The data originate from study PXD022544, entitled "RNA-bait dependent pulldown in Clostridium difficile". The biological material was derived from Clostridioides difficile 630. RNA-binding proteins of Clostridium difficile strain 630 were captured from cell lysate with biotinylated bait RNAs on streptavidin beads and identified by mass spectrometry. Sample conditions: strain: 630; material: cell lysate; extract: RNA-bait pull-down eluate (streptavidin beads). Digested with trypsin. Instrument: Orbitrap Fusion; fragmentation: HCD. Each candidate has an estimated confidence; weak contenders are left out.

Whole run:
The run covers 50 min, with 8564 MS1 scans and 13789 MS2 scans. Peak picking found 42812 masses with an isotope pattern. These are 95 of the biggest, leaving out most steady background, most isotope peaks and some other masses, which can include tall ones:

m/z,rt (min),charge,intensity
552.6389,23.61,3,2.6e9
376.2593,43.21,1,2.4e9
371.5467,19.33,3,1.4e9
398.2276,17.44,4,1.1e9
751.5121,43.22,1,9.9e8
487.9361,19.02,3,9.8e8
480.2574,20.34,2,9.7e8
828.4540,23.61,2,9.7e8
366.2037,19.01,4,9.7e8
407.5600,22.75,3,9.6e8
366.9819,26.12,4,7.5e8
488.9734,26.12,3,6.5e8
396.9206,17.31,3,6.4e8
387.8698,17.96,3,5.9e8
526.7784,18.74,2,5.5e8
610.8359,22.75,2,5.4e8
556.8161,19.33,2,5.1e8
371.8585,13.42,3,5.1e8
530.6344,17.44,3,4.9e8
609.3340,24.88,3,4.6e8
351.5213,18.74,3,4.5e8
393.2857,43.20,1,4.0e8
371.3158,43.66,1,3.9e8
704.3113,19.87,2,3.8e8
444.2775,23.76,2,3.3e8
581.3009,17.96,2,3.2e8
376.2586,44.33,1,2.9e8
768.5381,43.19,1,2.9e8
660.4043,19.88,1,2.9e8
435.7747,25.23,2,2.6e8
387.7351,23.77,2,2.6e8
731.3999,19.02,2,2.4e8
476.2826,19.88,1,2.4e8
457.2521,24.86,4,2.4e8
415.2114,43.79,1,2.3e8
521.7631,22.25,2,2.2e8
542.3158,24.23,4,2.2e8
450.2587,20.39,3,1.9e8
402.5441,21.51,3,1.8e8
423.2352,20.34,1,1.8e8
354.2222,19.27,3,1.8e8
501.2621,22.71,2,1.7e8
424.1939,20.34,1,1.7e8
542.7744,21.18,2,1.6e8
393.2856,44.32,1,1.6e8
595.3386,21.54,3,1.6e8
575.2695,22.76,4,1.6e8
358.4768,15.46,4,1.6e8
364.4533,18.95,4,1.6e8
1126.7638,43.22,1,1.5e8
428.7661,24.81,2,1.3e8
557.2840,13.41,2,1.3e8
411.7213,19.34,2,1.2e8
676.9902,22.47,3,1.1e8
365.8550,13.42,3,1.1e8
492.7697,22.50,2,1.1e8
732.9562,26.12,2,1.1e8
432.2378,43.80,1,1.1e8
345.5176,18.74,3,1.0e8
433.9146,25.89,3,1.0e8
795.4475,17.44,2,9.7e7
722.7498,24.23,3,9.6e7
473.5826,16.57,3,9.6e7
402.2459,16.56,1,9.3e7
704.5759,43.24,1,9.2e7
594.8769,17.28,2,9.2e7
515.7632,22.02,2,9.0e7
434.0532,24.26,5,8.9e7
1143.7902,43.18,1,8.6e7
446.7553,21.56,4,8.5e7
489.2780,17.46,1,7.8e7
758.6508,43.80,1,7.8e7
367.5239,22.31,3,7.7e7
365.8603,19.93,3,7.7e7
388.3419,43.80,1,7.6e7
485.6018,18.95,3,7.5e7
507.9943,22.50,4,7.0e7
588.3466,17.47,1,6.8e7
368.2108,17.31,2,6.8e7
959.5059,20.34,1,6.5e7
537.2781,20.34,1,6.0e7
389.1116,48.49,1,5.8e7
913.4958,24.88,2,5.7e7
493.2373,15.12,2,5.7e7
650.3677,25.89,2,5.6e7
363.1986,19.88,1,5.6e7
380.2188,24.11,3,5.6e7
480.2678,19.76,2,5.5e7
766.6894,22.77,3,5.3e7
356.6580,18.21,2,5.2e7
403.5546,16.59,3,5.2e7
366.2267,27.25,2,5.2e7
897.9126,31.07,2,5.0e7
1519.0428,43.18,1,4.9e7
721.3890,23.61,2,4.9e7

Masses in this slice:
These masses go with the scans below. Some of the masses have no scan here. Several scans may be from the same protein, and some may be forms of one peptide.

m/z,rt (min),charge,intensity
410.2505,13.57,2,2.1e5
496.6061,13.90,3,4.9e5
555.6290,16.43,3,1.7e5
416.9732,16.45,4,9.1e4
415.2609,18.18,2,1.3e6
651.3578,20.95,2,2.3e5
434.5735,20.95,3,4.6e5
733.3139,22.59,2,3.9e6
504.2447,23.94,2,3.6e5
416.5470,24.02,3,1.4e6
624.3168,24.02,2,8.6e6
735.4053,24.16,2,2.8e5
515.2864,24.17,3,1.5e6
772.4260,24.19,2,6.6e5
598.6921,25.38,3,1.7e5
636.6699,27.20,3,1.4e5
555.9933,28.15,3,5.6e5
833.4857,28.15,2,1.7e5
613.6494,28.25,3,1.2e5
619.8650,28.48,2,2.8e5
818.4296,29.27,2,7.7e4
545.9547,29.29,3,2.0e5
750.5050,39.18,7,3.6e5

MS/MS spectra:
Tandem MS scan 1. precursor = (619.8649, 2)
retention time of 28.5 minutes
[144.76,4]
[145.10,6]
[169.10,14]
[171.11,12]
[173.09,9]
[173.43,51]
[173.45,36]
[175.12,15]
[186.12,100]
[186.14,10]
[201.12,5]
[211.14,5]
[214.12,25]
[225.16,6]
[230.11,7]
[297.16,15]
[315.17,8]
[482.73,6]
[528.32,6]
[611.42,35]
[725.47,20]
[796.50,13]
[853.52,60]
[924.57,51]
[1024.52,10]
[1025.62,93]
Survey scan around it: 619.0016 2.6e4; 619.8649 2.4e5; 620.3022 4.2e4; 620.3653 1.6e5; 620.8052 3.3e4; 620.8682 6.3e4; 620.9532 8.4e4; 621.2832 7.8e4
Ion assignments:
175.12,y1 +R
611.42,y5
725.47,y6 +N
796.50,y7 +A
853.52,y8 +G
924.57,y9 +A
1025.62,y10 +T
214.12,b2 +NV
315.17,b3 +T
297.16,b3-H2O
186.12,a2
145.10,int TA-CO
173.09,int TA
201.12,int VT
211.14,int PI
230.11,int TAG
Top candidate: NVTAGANPILLR
Estimated probability: 0.99
Runners-up: none

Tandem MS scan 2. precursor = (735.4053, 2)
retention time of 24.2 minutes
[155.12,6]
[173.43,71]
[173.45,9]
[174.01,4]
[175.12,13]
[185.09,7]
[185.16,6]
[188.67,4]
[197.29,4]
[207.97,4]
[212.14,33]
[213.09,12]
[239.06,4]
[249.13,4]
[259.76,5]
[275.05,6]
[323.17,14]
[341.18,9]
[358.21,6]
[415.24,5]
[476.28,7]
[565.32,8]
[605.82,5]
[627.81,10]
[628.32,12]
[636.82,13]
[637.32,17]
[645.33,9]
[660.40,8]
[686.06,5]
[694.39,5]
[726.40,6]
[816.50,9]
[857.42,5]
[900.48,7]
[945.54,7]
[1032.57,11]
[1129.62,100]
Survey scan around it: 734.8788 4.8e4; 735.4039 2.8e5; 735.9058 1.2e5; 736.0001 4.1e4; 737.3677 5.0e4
Ion assignments: no ion series assigned
Top candidate: unidentified

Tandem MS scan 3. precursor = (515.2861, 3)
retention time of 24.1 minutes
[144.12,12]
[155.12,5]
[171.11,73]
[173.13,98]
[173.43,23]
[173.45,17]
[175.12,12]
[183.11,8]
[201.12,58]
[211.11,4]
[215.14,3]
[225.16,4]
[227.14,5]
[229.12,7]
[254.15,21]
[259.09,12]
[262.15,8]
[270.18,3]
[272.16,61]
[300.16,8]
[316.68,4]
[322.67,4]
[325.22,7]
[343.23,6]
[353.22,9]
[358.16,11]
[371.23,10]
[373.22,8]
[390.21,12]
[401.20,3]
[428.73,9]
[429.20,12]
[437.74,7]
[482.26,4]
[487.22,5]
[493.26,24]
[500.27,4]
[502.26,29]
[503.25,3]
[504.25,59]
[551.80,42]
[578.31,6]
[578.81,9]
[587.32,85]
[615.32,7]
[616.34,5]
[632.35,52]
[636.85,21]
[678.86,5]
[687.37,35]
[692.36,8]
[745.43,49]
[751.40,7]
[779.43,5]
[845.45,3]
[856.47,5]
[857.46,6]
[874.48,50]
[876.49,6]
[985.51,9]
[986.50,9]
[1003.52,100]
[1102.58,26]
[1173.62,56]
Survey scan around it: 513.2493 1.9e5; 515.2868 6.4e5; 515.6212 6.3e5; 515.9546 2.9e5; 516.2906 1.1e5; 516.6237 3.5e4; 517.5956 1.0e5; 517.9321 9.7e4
Ion assignments:
175.12,y1 +R
262.15,y2 +S
390.21,y3 +Q
504.25,y4 +N
632.35,y5 +K
316.68,y5++
745.43,y6 +L
373.22,y6++
874.48,y7 +E
437.74,y7++
1003.52,y8 +E
502.26,y8++
1102.58,y9 +V
551.80,y9++
1173.62,y10 +A
587.32,y10++
636.85,y11++ +V
687.37,y12++ +T
171.11,b2 +AV
272.16,b3 +T
371.23,b4 +V
487.22,y4-NH3
615.32,y5-NH3
856.47,y7-H2O
428.73,y7-H2O++
985.51,y8-H2O
493.26,y8-H2O++
578.31,y10-H2O++
578.81,y10-NH3++
678.86,y12-NH3++
254.15,b3-H2O
353.22,b4-H2O
343.23,a4
173.13,int VT-CO
183.11,int VT-H2O
201.12,int VT
211.11,int VE-H2O
229.12,int VE
259.09,int EE
270.18,int VAV
300.16,int AVE
358.16,int VEE
429.20,int AVEE
500.27,int EELK
Top candidate: AVTVAVEELKNQSR
Estimated probability: 0.99
Runners-up: none

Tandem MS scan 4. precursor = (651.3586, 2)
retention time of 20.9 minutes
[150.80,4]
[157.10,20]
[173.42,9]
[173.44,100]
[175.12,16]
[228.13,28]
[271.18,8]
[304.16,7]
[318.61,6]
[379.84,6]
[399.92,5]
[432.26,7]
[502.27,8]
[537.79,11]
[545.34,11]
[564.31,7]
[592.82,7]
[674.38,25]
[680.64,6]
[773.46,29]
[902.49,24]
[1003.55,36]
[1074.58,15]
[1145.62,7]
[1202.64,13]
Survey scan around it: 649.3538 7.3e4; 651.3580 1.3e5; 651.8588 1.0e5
Ion assignments:
175.12,y1 +R
304.16,y2 +E
432.26,y3 +K
545.34,y4 +L
674.38,y5 +E
773.46,y6 +V
902.49,y7 +E
1003.55,y8 +T
502.27,y8++
1074.58,y9 +A
537.79,y9++
1145.62,y10 +A
1202.64,y11 +G
157.10,b2 +VG
228.13,b3 +A
564.31,b11++
592.82,y11-H2O++
Top candidate: VGAATEVELKER
Estimated probability: 0.99
Runners-up: none

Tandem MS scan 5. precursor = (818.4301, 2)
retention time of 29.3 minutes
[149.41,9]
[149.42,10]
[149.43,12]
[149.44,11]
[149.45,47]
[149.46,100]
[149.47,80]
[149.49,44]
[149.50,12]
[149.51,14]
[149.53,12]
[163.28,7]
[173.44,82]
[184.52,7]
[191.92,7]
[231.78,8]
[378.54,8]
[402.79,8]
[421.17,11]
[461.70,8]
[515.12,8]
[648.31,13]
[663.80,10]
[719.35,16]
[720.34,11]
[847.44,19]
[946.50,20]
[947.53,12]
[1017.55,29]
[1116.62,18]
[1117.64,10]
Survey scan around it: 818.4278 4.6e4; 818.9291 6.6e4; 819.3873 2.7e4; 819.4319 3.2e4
Ion assignments:
648.31,y6
719.35,y7 +A
847.44,y8 +K
946.50,y9 +V
1017.55,y10 +A
1116.62,y11 +V
421.17,b4
Top candidate: GTFDVVAVKAPGFGDR
Estimated probability: 0.90
Runners-up: none

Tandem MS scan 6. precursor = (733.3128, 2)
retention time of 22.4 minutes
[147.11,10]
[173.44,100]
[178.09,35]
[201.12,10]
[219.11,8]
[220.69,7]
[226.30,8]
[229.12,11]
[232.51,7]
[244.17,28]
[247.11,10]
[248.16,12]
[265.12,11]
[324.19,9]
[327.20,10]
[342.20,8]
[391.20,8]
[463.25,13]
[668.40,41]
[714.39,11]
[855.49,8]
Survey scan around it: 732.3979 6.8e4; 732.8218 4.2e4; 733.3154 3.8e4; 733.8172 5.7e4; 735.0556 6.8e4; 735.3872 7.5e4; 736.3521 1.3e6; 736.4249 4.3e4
Ion assignments: no ion series assigned
Top candidate: not identified

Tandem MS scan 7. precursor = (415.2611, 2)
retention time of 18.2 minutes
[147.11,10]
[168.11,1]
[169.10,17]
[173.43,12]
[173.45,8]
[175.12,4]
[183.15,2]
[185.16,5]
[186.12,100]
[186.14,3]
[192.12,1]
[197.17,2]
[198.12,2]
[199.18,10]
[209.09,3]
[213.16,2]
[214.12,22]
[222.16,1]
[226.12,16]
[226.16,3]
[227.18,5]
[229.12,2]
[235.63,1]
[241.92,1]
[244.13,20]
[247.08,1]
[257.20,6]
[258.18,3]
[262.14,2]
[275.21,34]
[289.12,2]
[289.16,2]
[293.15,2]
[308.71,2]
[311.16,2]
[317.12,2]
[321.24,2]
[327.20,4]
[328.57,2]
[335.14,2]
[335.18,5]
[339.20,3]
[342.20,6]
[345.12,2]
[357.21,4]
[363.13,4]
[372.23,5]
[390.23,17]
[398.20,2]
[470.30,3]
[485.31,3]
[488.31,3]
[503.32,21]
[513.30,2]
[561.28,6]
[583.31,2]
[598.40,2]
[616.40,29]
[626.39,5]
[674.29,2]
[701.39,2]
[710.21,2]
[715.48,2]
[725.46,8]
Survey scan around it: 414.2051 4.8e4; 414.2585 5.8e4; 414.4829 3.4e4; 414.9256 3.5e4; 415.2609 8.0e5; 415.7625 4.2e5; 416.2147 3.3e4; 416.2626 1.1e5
Ion assignments:
147.11,y1 +K
275.21,y2 +K
390.23,y3 +D
503.32,y4 +L
616.40,y5 +I
308.71,y5++
214.12,b2 +NV
327.20,b3 +I
257.20,y2-H2O
258.18,y2-NH3
372.23,y3-H2O
485.31,y4-H2O
598.40,y5-H2O
186.12,a2
185.16,int VI-CO
199.18,int IL-CO
213.16,int VI
227.18,int IL
229.12,int LD
244.13,int DK
342.20,int ILD
357.21,int LDK
470.30,int ILDK
Top candidate: NVILDKK
Estimated probability: 0.98
Runners-up: none

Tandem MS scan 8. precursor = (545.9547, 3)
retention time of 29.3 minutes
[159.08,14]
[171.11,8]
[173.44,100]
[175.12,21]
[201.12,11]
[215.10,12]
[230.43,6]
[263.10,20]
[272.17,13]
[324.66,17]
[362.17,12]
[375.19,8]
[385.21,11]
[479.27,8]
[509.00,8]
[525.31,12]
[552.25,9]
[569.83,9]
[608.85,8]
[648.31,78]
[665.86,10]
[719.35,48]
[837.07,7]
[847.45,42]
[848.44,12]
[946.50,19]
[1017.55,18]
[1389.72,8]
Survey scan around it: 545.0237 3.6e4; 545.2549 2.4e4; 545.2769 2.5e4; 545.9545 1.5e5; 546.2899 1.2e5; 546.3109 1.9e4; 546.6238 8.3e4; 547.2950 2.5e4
The same neutral mass as scan 5, at another charge and at about the same time. Shared peaks include that scan's y6, y7, y8, y9 and y10.
Ion assignments:
175.12,y1 +R
648.31,y6
324.66,y6++
719.35,y7 +A
847.45,y8 +K
946.50,y9 +V
1017.55,y10 +A
665.86,y13++ +DVV
159.08,b2 +GT
171.11,int VA
215.10,int DV
263.10,int FD
385.21,int DVVA
Top candidate: GTFDVVAVKAPGFGDR
Estimated probability: 0.99
Runners-up: none

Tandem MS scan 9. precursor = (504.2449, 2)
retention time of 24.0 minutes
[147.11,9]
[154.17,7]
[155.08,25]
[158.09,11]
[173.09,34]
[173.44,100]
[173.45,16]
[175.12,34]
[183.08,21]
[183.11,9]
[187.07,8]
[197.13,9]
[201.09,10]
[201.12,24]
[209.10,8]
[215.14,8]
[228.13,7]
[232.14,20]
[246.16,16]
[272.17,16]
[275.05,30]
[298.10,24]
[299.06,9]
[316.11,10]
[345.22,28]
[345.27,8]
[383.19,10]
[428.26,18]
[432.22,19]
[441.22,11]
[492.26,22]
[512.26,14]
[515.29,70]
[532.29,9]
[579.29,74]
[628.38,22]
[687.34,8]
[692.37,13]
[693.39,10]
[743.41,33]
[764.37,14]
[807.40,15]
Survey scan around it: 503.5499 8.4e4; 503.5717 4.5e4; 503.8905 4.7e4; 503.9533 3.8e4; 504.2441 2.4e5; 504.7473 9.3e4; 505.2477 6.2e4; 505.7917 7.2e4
Ion assignments:
175.12,y1 +R
232.14,y2 +G
345.22,y3 +L
492.26,y4 +M(ox)
579.29,y5 +S
692.37,y6 +L
807.40,y7 +D
201.09,b2 +EA
316.11,b3 +D
158.09,y1-NH3
428.26,y4-CH4SO
515.29,y5-CH4SO
628.38,y6-CH4SO
743.41,y7-CH4SO
183.08,b2-H2O
298.10,b3-H2O
173.09,a2
Top candidate: EADLSM(ox)LGR
Estimated probability: 0.99
Runners-up: none

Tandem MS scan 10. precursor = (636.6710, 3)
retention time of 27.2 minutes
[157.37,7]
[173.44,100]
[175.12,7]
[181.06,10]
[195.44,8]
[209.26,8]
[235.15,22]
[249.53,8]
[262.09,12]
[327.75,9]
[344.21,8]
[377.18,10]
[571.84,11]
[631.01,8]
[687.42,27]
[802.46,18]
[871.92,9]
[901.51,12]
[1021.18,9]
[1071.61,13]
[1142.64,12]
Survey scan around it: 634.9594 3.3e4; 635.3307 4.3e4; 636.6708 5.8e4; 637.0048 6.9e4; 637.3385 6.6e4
Ion assignments:
175.12,y1 +R
687.42,y6
344.21,y6++
901.51,y8 +VD
1071.61,y10 +GI
1142.64,y11 +A
571.84,y11++
377.18,b3 +YVN
235.15,a2
Top candidate: YVNM(ox)IEAGIVDPTKVSR
Estimated probability: 0.90
Runners-up: none

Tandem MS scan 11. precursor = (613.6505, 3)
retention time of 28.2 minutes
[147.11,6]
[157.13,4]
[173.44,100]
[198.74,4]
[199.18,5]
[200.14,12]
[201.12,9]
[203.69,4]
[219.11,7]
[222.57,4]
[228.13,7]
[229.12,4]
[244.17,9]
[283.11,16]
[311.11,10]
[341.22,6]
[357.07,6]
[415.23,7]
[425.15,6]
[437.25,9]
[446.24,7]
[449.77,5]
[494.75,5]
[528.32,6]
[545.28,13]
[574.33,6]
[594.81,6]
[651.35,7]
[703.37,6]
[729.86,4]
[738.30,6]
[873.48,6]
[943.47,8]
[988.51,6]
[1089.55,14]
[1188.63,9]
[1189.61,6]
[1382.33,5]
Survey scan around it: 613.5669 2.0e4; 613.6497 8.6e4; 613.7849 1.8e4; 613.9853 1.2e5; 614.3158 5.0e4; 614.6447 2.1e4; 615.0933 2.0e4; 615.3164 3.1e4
Ion assignments:
446.24,y4
574.33,y5 +K
703.37,y6 +E
873.48,y8 +GI
437.25,y8++
988.51,y9 +D
494.75,y9++
1089.55,y10 +T
545.28,y10++
1188.63,y11 +V
594.81,y11++
651.35,y12++ +L
311.11,b2 +M(ox)Y
425.15,b3 +N
283.11,a2
Top candidate: M(ox)YNILVTDGIEKEAAR
Estimated probability: 0.99
Runners-up: none

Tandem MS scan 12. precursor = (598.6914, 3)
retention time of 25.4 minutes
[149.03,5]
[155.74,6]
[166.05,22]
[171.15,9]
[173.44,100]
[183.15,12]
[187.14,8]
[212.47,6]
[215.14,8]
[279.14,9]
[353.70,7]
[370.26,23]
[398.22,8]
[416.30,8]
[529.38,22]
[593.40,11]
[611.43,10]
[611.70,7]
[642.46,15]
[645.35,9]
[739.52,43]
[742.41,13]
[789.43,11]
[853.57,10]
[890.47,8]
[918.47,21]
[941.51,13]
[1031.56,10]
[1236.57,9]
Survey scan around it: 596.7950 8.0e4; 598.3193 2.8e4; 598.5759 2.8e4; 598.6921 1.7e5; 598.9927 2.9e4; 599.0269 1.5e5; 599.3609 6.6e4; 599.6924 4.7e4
Ion assignments:
416.30,y3 +LRK
529.38,y4 +L
642.46,y5 +I
739.52,y6 +P
370.26,y6++
853.57,y7 +N
742.41,b7
941.51,b10 +AGA
398.22,b8-H2O++
Top candidate: EGLKNVTAGANPILLRK
Estimated probability: 0.90
Runners-up: none

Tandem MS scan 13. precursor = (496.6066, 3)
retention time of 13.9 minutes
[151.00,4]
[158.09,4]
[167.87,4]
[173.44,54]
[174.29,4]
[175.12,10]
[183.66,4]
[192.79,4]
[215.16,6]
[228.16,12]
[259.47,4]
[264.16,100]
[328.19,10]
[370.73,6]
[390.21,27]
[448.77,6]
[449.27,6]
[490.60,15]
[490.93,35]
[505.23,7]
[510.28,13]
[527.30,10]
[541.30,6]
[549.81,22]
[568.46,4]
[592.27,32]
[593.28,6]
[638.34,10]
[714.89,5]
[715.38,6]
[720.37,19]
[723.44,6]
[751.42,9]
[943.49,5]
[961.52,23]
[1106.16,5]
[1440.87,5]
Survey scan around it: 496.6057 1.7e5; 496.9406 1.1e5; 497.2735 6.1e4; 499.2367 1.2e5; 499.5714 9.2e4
Ion assignments: no ion series assigned
Top candidate: unidentified

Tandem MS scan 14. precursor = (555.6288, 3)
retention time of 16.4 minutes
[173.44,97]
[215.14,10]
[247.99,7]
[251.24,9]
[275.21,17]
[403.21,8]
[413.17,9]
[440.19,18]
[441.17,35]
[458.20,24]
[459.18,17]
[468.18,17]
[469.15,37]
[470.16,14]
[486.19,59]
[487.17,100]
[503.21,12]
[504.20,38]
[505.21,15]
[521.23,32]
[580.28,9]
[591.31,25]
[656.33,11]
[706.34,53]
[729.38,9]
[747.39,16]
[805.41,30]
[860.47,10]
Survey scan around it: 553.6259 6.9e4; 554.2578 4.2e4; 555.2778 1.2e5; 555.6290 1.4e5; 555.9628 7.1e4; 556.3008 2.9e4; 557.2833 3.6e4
Ion assignments:
275.21,y2 +KK
591.31,y6
706.34,y7 +D
805.41,y8 +V
403.21,y8++
747.39,b7
860.47,b8 +I
729.38,b7-H2O
Top candidate: VTKESTTIVDGSGDKK
Estimated probability: 0.90
Runners-up: none

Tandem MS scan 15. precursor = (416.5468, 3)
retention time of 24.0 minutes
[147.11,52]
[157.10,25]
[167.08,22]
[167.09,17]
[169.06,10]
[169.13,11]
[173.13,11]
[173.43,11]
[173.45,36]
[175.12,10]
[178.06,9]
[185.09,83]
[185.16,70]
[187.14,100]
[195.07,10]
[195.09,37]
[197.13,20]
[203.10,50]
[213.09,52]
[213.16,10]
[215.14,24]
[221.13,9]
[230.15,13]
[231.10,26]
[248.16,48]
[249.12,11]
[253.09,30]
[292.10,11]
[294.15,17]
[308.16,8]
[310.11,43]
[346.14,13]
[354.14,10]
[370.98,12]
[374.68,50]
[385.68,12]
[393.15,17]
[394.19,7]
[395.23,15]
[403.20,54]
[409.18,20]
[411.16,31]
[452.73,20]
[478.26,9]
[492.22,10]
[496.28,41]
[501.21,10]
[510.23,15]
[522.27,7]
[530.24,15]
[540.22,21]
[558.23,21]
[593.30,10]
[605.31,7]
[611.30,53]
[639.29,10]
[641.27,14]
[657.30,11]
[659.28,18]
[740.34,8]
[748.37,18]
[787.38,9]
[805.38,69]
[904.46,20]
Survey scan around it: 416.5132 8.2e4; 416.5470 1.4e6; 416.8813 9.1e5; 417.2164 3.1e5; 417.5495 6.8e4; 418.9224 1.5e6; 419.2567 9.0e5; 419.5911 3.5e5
Ion assignments:
147.11,y1 +K
248.16,y2 +T
395.23,y3 +F
496.28,y4 +T
611.30,y5 +D
748.37,y6 +H
374.68,y6++
805.38,y7 +G
403.20,y7++
904.46,y8 +V
452.73,y8++
231.10,b2 +(ac)-ST
230.15,y2-H2O
478.26,y4-H2O
593.30,y5-H2O
787.38,y7-H2O
394.19,y7-H2O++
213.09,b2-H2O
203.10,a2
157.10,int VG
167.09,int GH-CO
185.16,int LV-CO
187.14,int TL-CO
195.09,int GH
197.13,int TL-H2O
213.16,int LV
215.14,int TL
221.13,int TF-CO
249.12,int TF
253.09,int HD
294.15,int VGH
310.11,int GHD
354.14,int HDT
409.18,int VGHD
411.16,int GHDT
501.21,int HDTF
Top candidate: (ac)-STLVGHDTFTK
Estimated probability: 0.90
Runners-up: none

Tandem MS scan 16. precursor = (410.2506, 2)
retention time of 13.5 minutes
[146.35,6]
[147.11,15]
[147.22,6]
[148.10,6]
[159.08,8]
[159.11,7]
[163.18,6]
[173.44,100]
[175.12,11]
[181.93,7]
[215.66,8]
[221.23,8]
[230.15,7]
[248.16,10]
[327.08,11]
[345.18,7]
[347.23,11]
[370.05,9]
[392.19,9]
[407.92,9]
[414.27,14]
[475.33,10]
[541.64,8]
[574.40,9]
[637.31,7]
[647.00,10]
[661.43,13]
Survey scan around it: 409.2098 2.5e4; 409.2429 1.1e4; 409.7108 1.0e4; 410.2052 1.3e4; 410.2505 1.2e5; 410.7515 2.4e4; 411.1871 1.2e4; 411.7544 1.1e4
Ion assignments:
147.11,y1 +K
248.16,y2 +T
347.23,y3 +V
475.33,y4 +K
574.40,y5 +V
661.43,y6 +S
159.08,b2 +AS
345.18,b4 +SV
230.15,y2-H2O
414.27,int SVKV
Top candidate: ASSVKVTK
Estimated probability: 0.99
Runners-up: none

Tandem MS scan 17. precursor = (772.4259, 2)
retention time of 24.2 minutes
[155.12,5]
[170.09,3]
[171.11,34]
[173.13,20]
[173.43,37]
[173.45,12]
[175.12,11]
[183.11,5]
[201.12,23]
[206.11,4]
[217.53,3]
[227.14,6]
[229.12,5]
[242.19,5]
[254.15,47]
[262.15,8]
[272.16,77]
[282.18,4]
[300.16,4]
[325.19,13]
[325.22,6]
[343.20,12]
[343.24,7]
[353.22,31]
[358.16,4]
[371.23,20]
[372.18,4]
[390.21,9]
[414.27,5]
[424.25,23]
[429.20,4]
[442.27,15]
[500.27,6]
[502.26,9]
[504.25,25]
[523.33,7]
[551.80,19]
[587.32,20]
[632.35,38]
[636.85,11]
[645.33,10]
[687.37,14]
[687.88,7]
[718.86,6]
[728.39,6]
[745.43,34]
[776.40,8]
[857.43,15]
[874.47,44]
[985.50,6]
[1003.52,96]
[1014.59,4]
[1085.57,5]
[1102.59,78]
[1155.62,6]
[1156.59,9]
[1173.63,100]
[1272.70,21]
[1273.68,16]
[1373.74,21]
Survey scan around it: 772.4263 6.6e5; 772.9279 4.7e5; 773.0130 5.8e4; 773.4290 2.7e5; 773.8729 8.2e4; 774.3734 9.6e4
The same neutral mass as scan 3, in a different charge state and at about the same time. Shared peaks include scan 3's y8, y8++, y9, y9++, y10, y10++, y11++ and y12++.
Ion assignments:
175.12,y1 +R
262.15,y2 +S
390.21,y3 +Q
504.25,y4 +N
632.35,y5 +K
745.43,y6 +L
874.47,y7 +E
1003.52,y8 +E
502.26,y8++
1102.59,y9 +V
551.80,y9++
1173.63,y10 +A
587.32,y10++
1272.70,y11 +V
636.85,y11++
1373.74,y12 +T
687.37,y12++
171.11,b2 +AV
272.16,b3 +T
371.23,b4 +V
442.27,b5 +A
728.39,y6-NH3
985.50,y8-H2O
1085.57,y9-NH3
1155.62,y10-H2O
1156.59,y10-NH3
254.15,b3-H2O
353.22,b4-H2O
424.25,b5-H2O
523.33,b6-H2O
414.27,a5
173.13,int VT-CO
183.11,int VT-H2O
201.12,int VT
229.12,int VE
242.19,int LK
300.16,int AVE
372.18,int EEL
429.20,int AVEE
500.27,int EELK
Top candidate: AVTVAVEELKNQSR
Estimated probability: 0.99
Runners-up: none

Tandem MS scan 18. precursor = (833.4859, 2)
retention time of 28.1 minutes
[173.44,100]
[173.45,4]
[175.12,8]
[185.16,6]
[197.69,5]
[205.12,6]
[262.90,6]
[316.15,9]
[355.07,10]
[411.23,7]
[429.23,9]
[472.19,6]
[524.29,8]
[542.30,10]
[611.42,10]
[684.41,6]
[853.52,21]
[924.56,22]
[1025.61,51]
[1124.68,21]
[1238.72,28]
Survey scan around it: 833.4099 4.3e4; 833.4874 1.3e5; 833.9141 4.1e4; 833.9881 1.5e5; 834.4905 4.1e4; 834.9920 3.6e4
Compared with scan 1, the neutral mass is about 427.24 Da heavier. Recurring here: scan 1's y1, y5, y8, y9 and y10.
Ion assignments:
175.12,y1 +R
611.42,y5
853.52,y8 +GAN
924.56,y9 +A
1025.61,y10 +T
1124.68,y11 +V
1238.72,y12 +N
542.30,b5
411.23,b4-NH3
524.29,b5-H2O
Top candidate: EGLKNVTAGANPILLR
Estimated probability: 0.90
Runners-up: none

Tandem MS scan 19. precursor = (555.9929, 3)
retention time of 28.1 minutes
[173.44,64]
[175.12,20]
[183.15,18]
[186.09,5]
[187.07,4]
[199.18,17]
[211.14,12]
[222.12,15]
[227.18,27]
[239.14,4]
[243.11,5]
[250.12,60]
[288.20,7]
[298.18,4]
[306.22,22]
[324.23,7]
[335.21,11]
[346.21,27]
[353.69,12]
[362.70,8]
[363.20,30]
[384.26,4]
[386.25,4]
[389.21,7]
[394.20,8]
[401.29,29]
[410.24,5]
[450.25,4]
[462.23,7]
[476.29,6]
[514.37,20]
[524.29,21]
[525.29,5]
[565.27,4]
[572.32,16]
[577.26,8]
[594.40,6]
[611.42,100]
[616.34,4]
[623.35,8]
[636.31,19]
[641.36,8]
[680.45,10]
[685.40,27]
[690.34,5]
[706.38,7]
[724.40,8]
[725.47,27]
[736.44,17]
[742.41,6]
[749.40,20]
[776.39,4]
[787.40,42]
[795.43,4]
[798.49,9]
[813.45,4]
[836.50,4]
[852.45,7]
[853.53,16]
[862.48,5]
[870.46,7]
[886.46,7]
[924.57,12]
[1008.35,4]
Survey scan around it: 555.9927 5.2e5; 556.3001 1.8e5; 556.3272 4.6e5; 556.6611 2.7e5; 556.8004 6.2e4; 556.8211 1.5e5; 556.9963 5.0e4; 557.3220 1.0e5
Same neutral mass as scan 18, in a different charge state and at about the same time. The peaks in common include that scan's y1, y5, y8 and y9.
Ion assignments:
175.12,y1 +R
288.20,y2 +L
401.29,y3 +L
514.37,y4 +I
611.42,y5 +P
306.22,y5++
725.47,y6 +N
853.53,y8 +GA
924.57,y9 +A
187.07,b2 +EG
641.36,b6
742.41,b7 +T
813.45,b8 +A
870.46,b9 +G
384.26,y3-NH3
594.40,y5-NH3
836.50,y8-NH3
410.24,b4-H2O
623.35,b6-H2O
724.40,b7-H2O
362.70,b7-H2O++
795.43,b8-H2O
852.45,b9-H2O
243.11,int GAN
Top candidate: EGLKNVTAGANPILLR
Estimated probability: 0.99
Runners-up: none

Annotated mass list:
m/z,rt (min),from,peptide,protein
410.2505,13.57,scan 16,ASSVKVTK,groEL
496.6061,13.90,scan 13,unlabelled,-
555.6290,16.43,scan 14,VTKESTTIVDGSGDKK,groEL
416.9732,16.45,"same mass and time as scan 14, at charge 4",VTKESTTIVDGSGDKK,groEL
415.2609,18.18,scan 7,NVILDKK,groEL
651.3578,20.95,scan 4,VGAATEVELKER,groEL
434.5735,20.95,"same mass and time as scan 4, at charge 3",VGAATEVELKER,groEL
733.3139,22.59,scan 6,unlabelled,-
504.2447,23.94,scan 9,EADLSM(ox)LGR,groEL
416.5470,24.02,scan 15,(ac)-STLVGHDTFTK,"Streptavidin (P22629) of Streptomyces avidinii, a contaminant"
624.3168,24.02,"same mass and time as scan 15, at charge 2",(ac)-STLVGHDTFTK,"Streptavidin (P22629) of Streptomyces avidinii, a contaminant"
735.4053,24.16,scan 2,unlabelled,-
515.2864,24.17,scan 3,AVTVAVEELKNQSR,groEL
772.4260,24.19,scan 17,AVTVAVEELKNQSR,groEL
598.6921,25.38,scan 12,EGLKNVTAGANPILLRK,groEL
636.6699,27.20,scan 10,YVNM(ox)IEAGIVDPTKVSR,groEL
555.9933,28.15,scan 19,EGLKNVTAGANPILLR,groEL
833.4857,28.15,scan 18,EGLKNVTAGANPILLR,groEL
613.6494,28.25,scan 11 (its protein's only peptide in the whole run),M(ox)YNILVTDGIEKEAAR,serA (rests on one peptide)
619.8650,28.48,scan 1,NVTAGANPILLR,groEL
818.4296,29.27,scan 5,GTFDVVAVKAPGFGDR,groEL
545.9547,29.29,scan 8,GTFDVVAVKAPGFGDR,groEL
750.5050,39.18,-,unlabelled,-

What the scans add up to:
- Scans 1, 3, 4, 5, 7, 8, 9, 10, 12, 14, 16, 17, 18 and 19: 11 peptides of Chaperonin GroEL (groEL, Q18CT5). These scans cover residues 36-42, 101-117, 122-135, 267-282, 309-338, 379-390 and 484-500 of its 542 residues.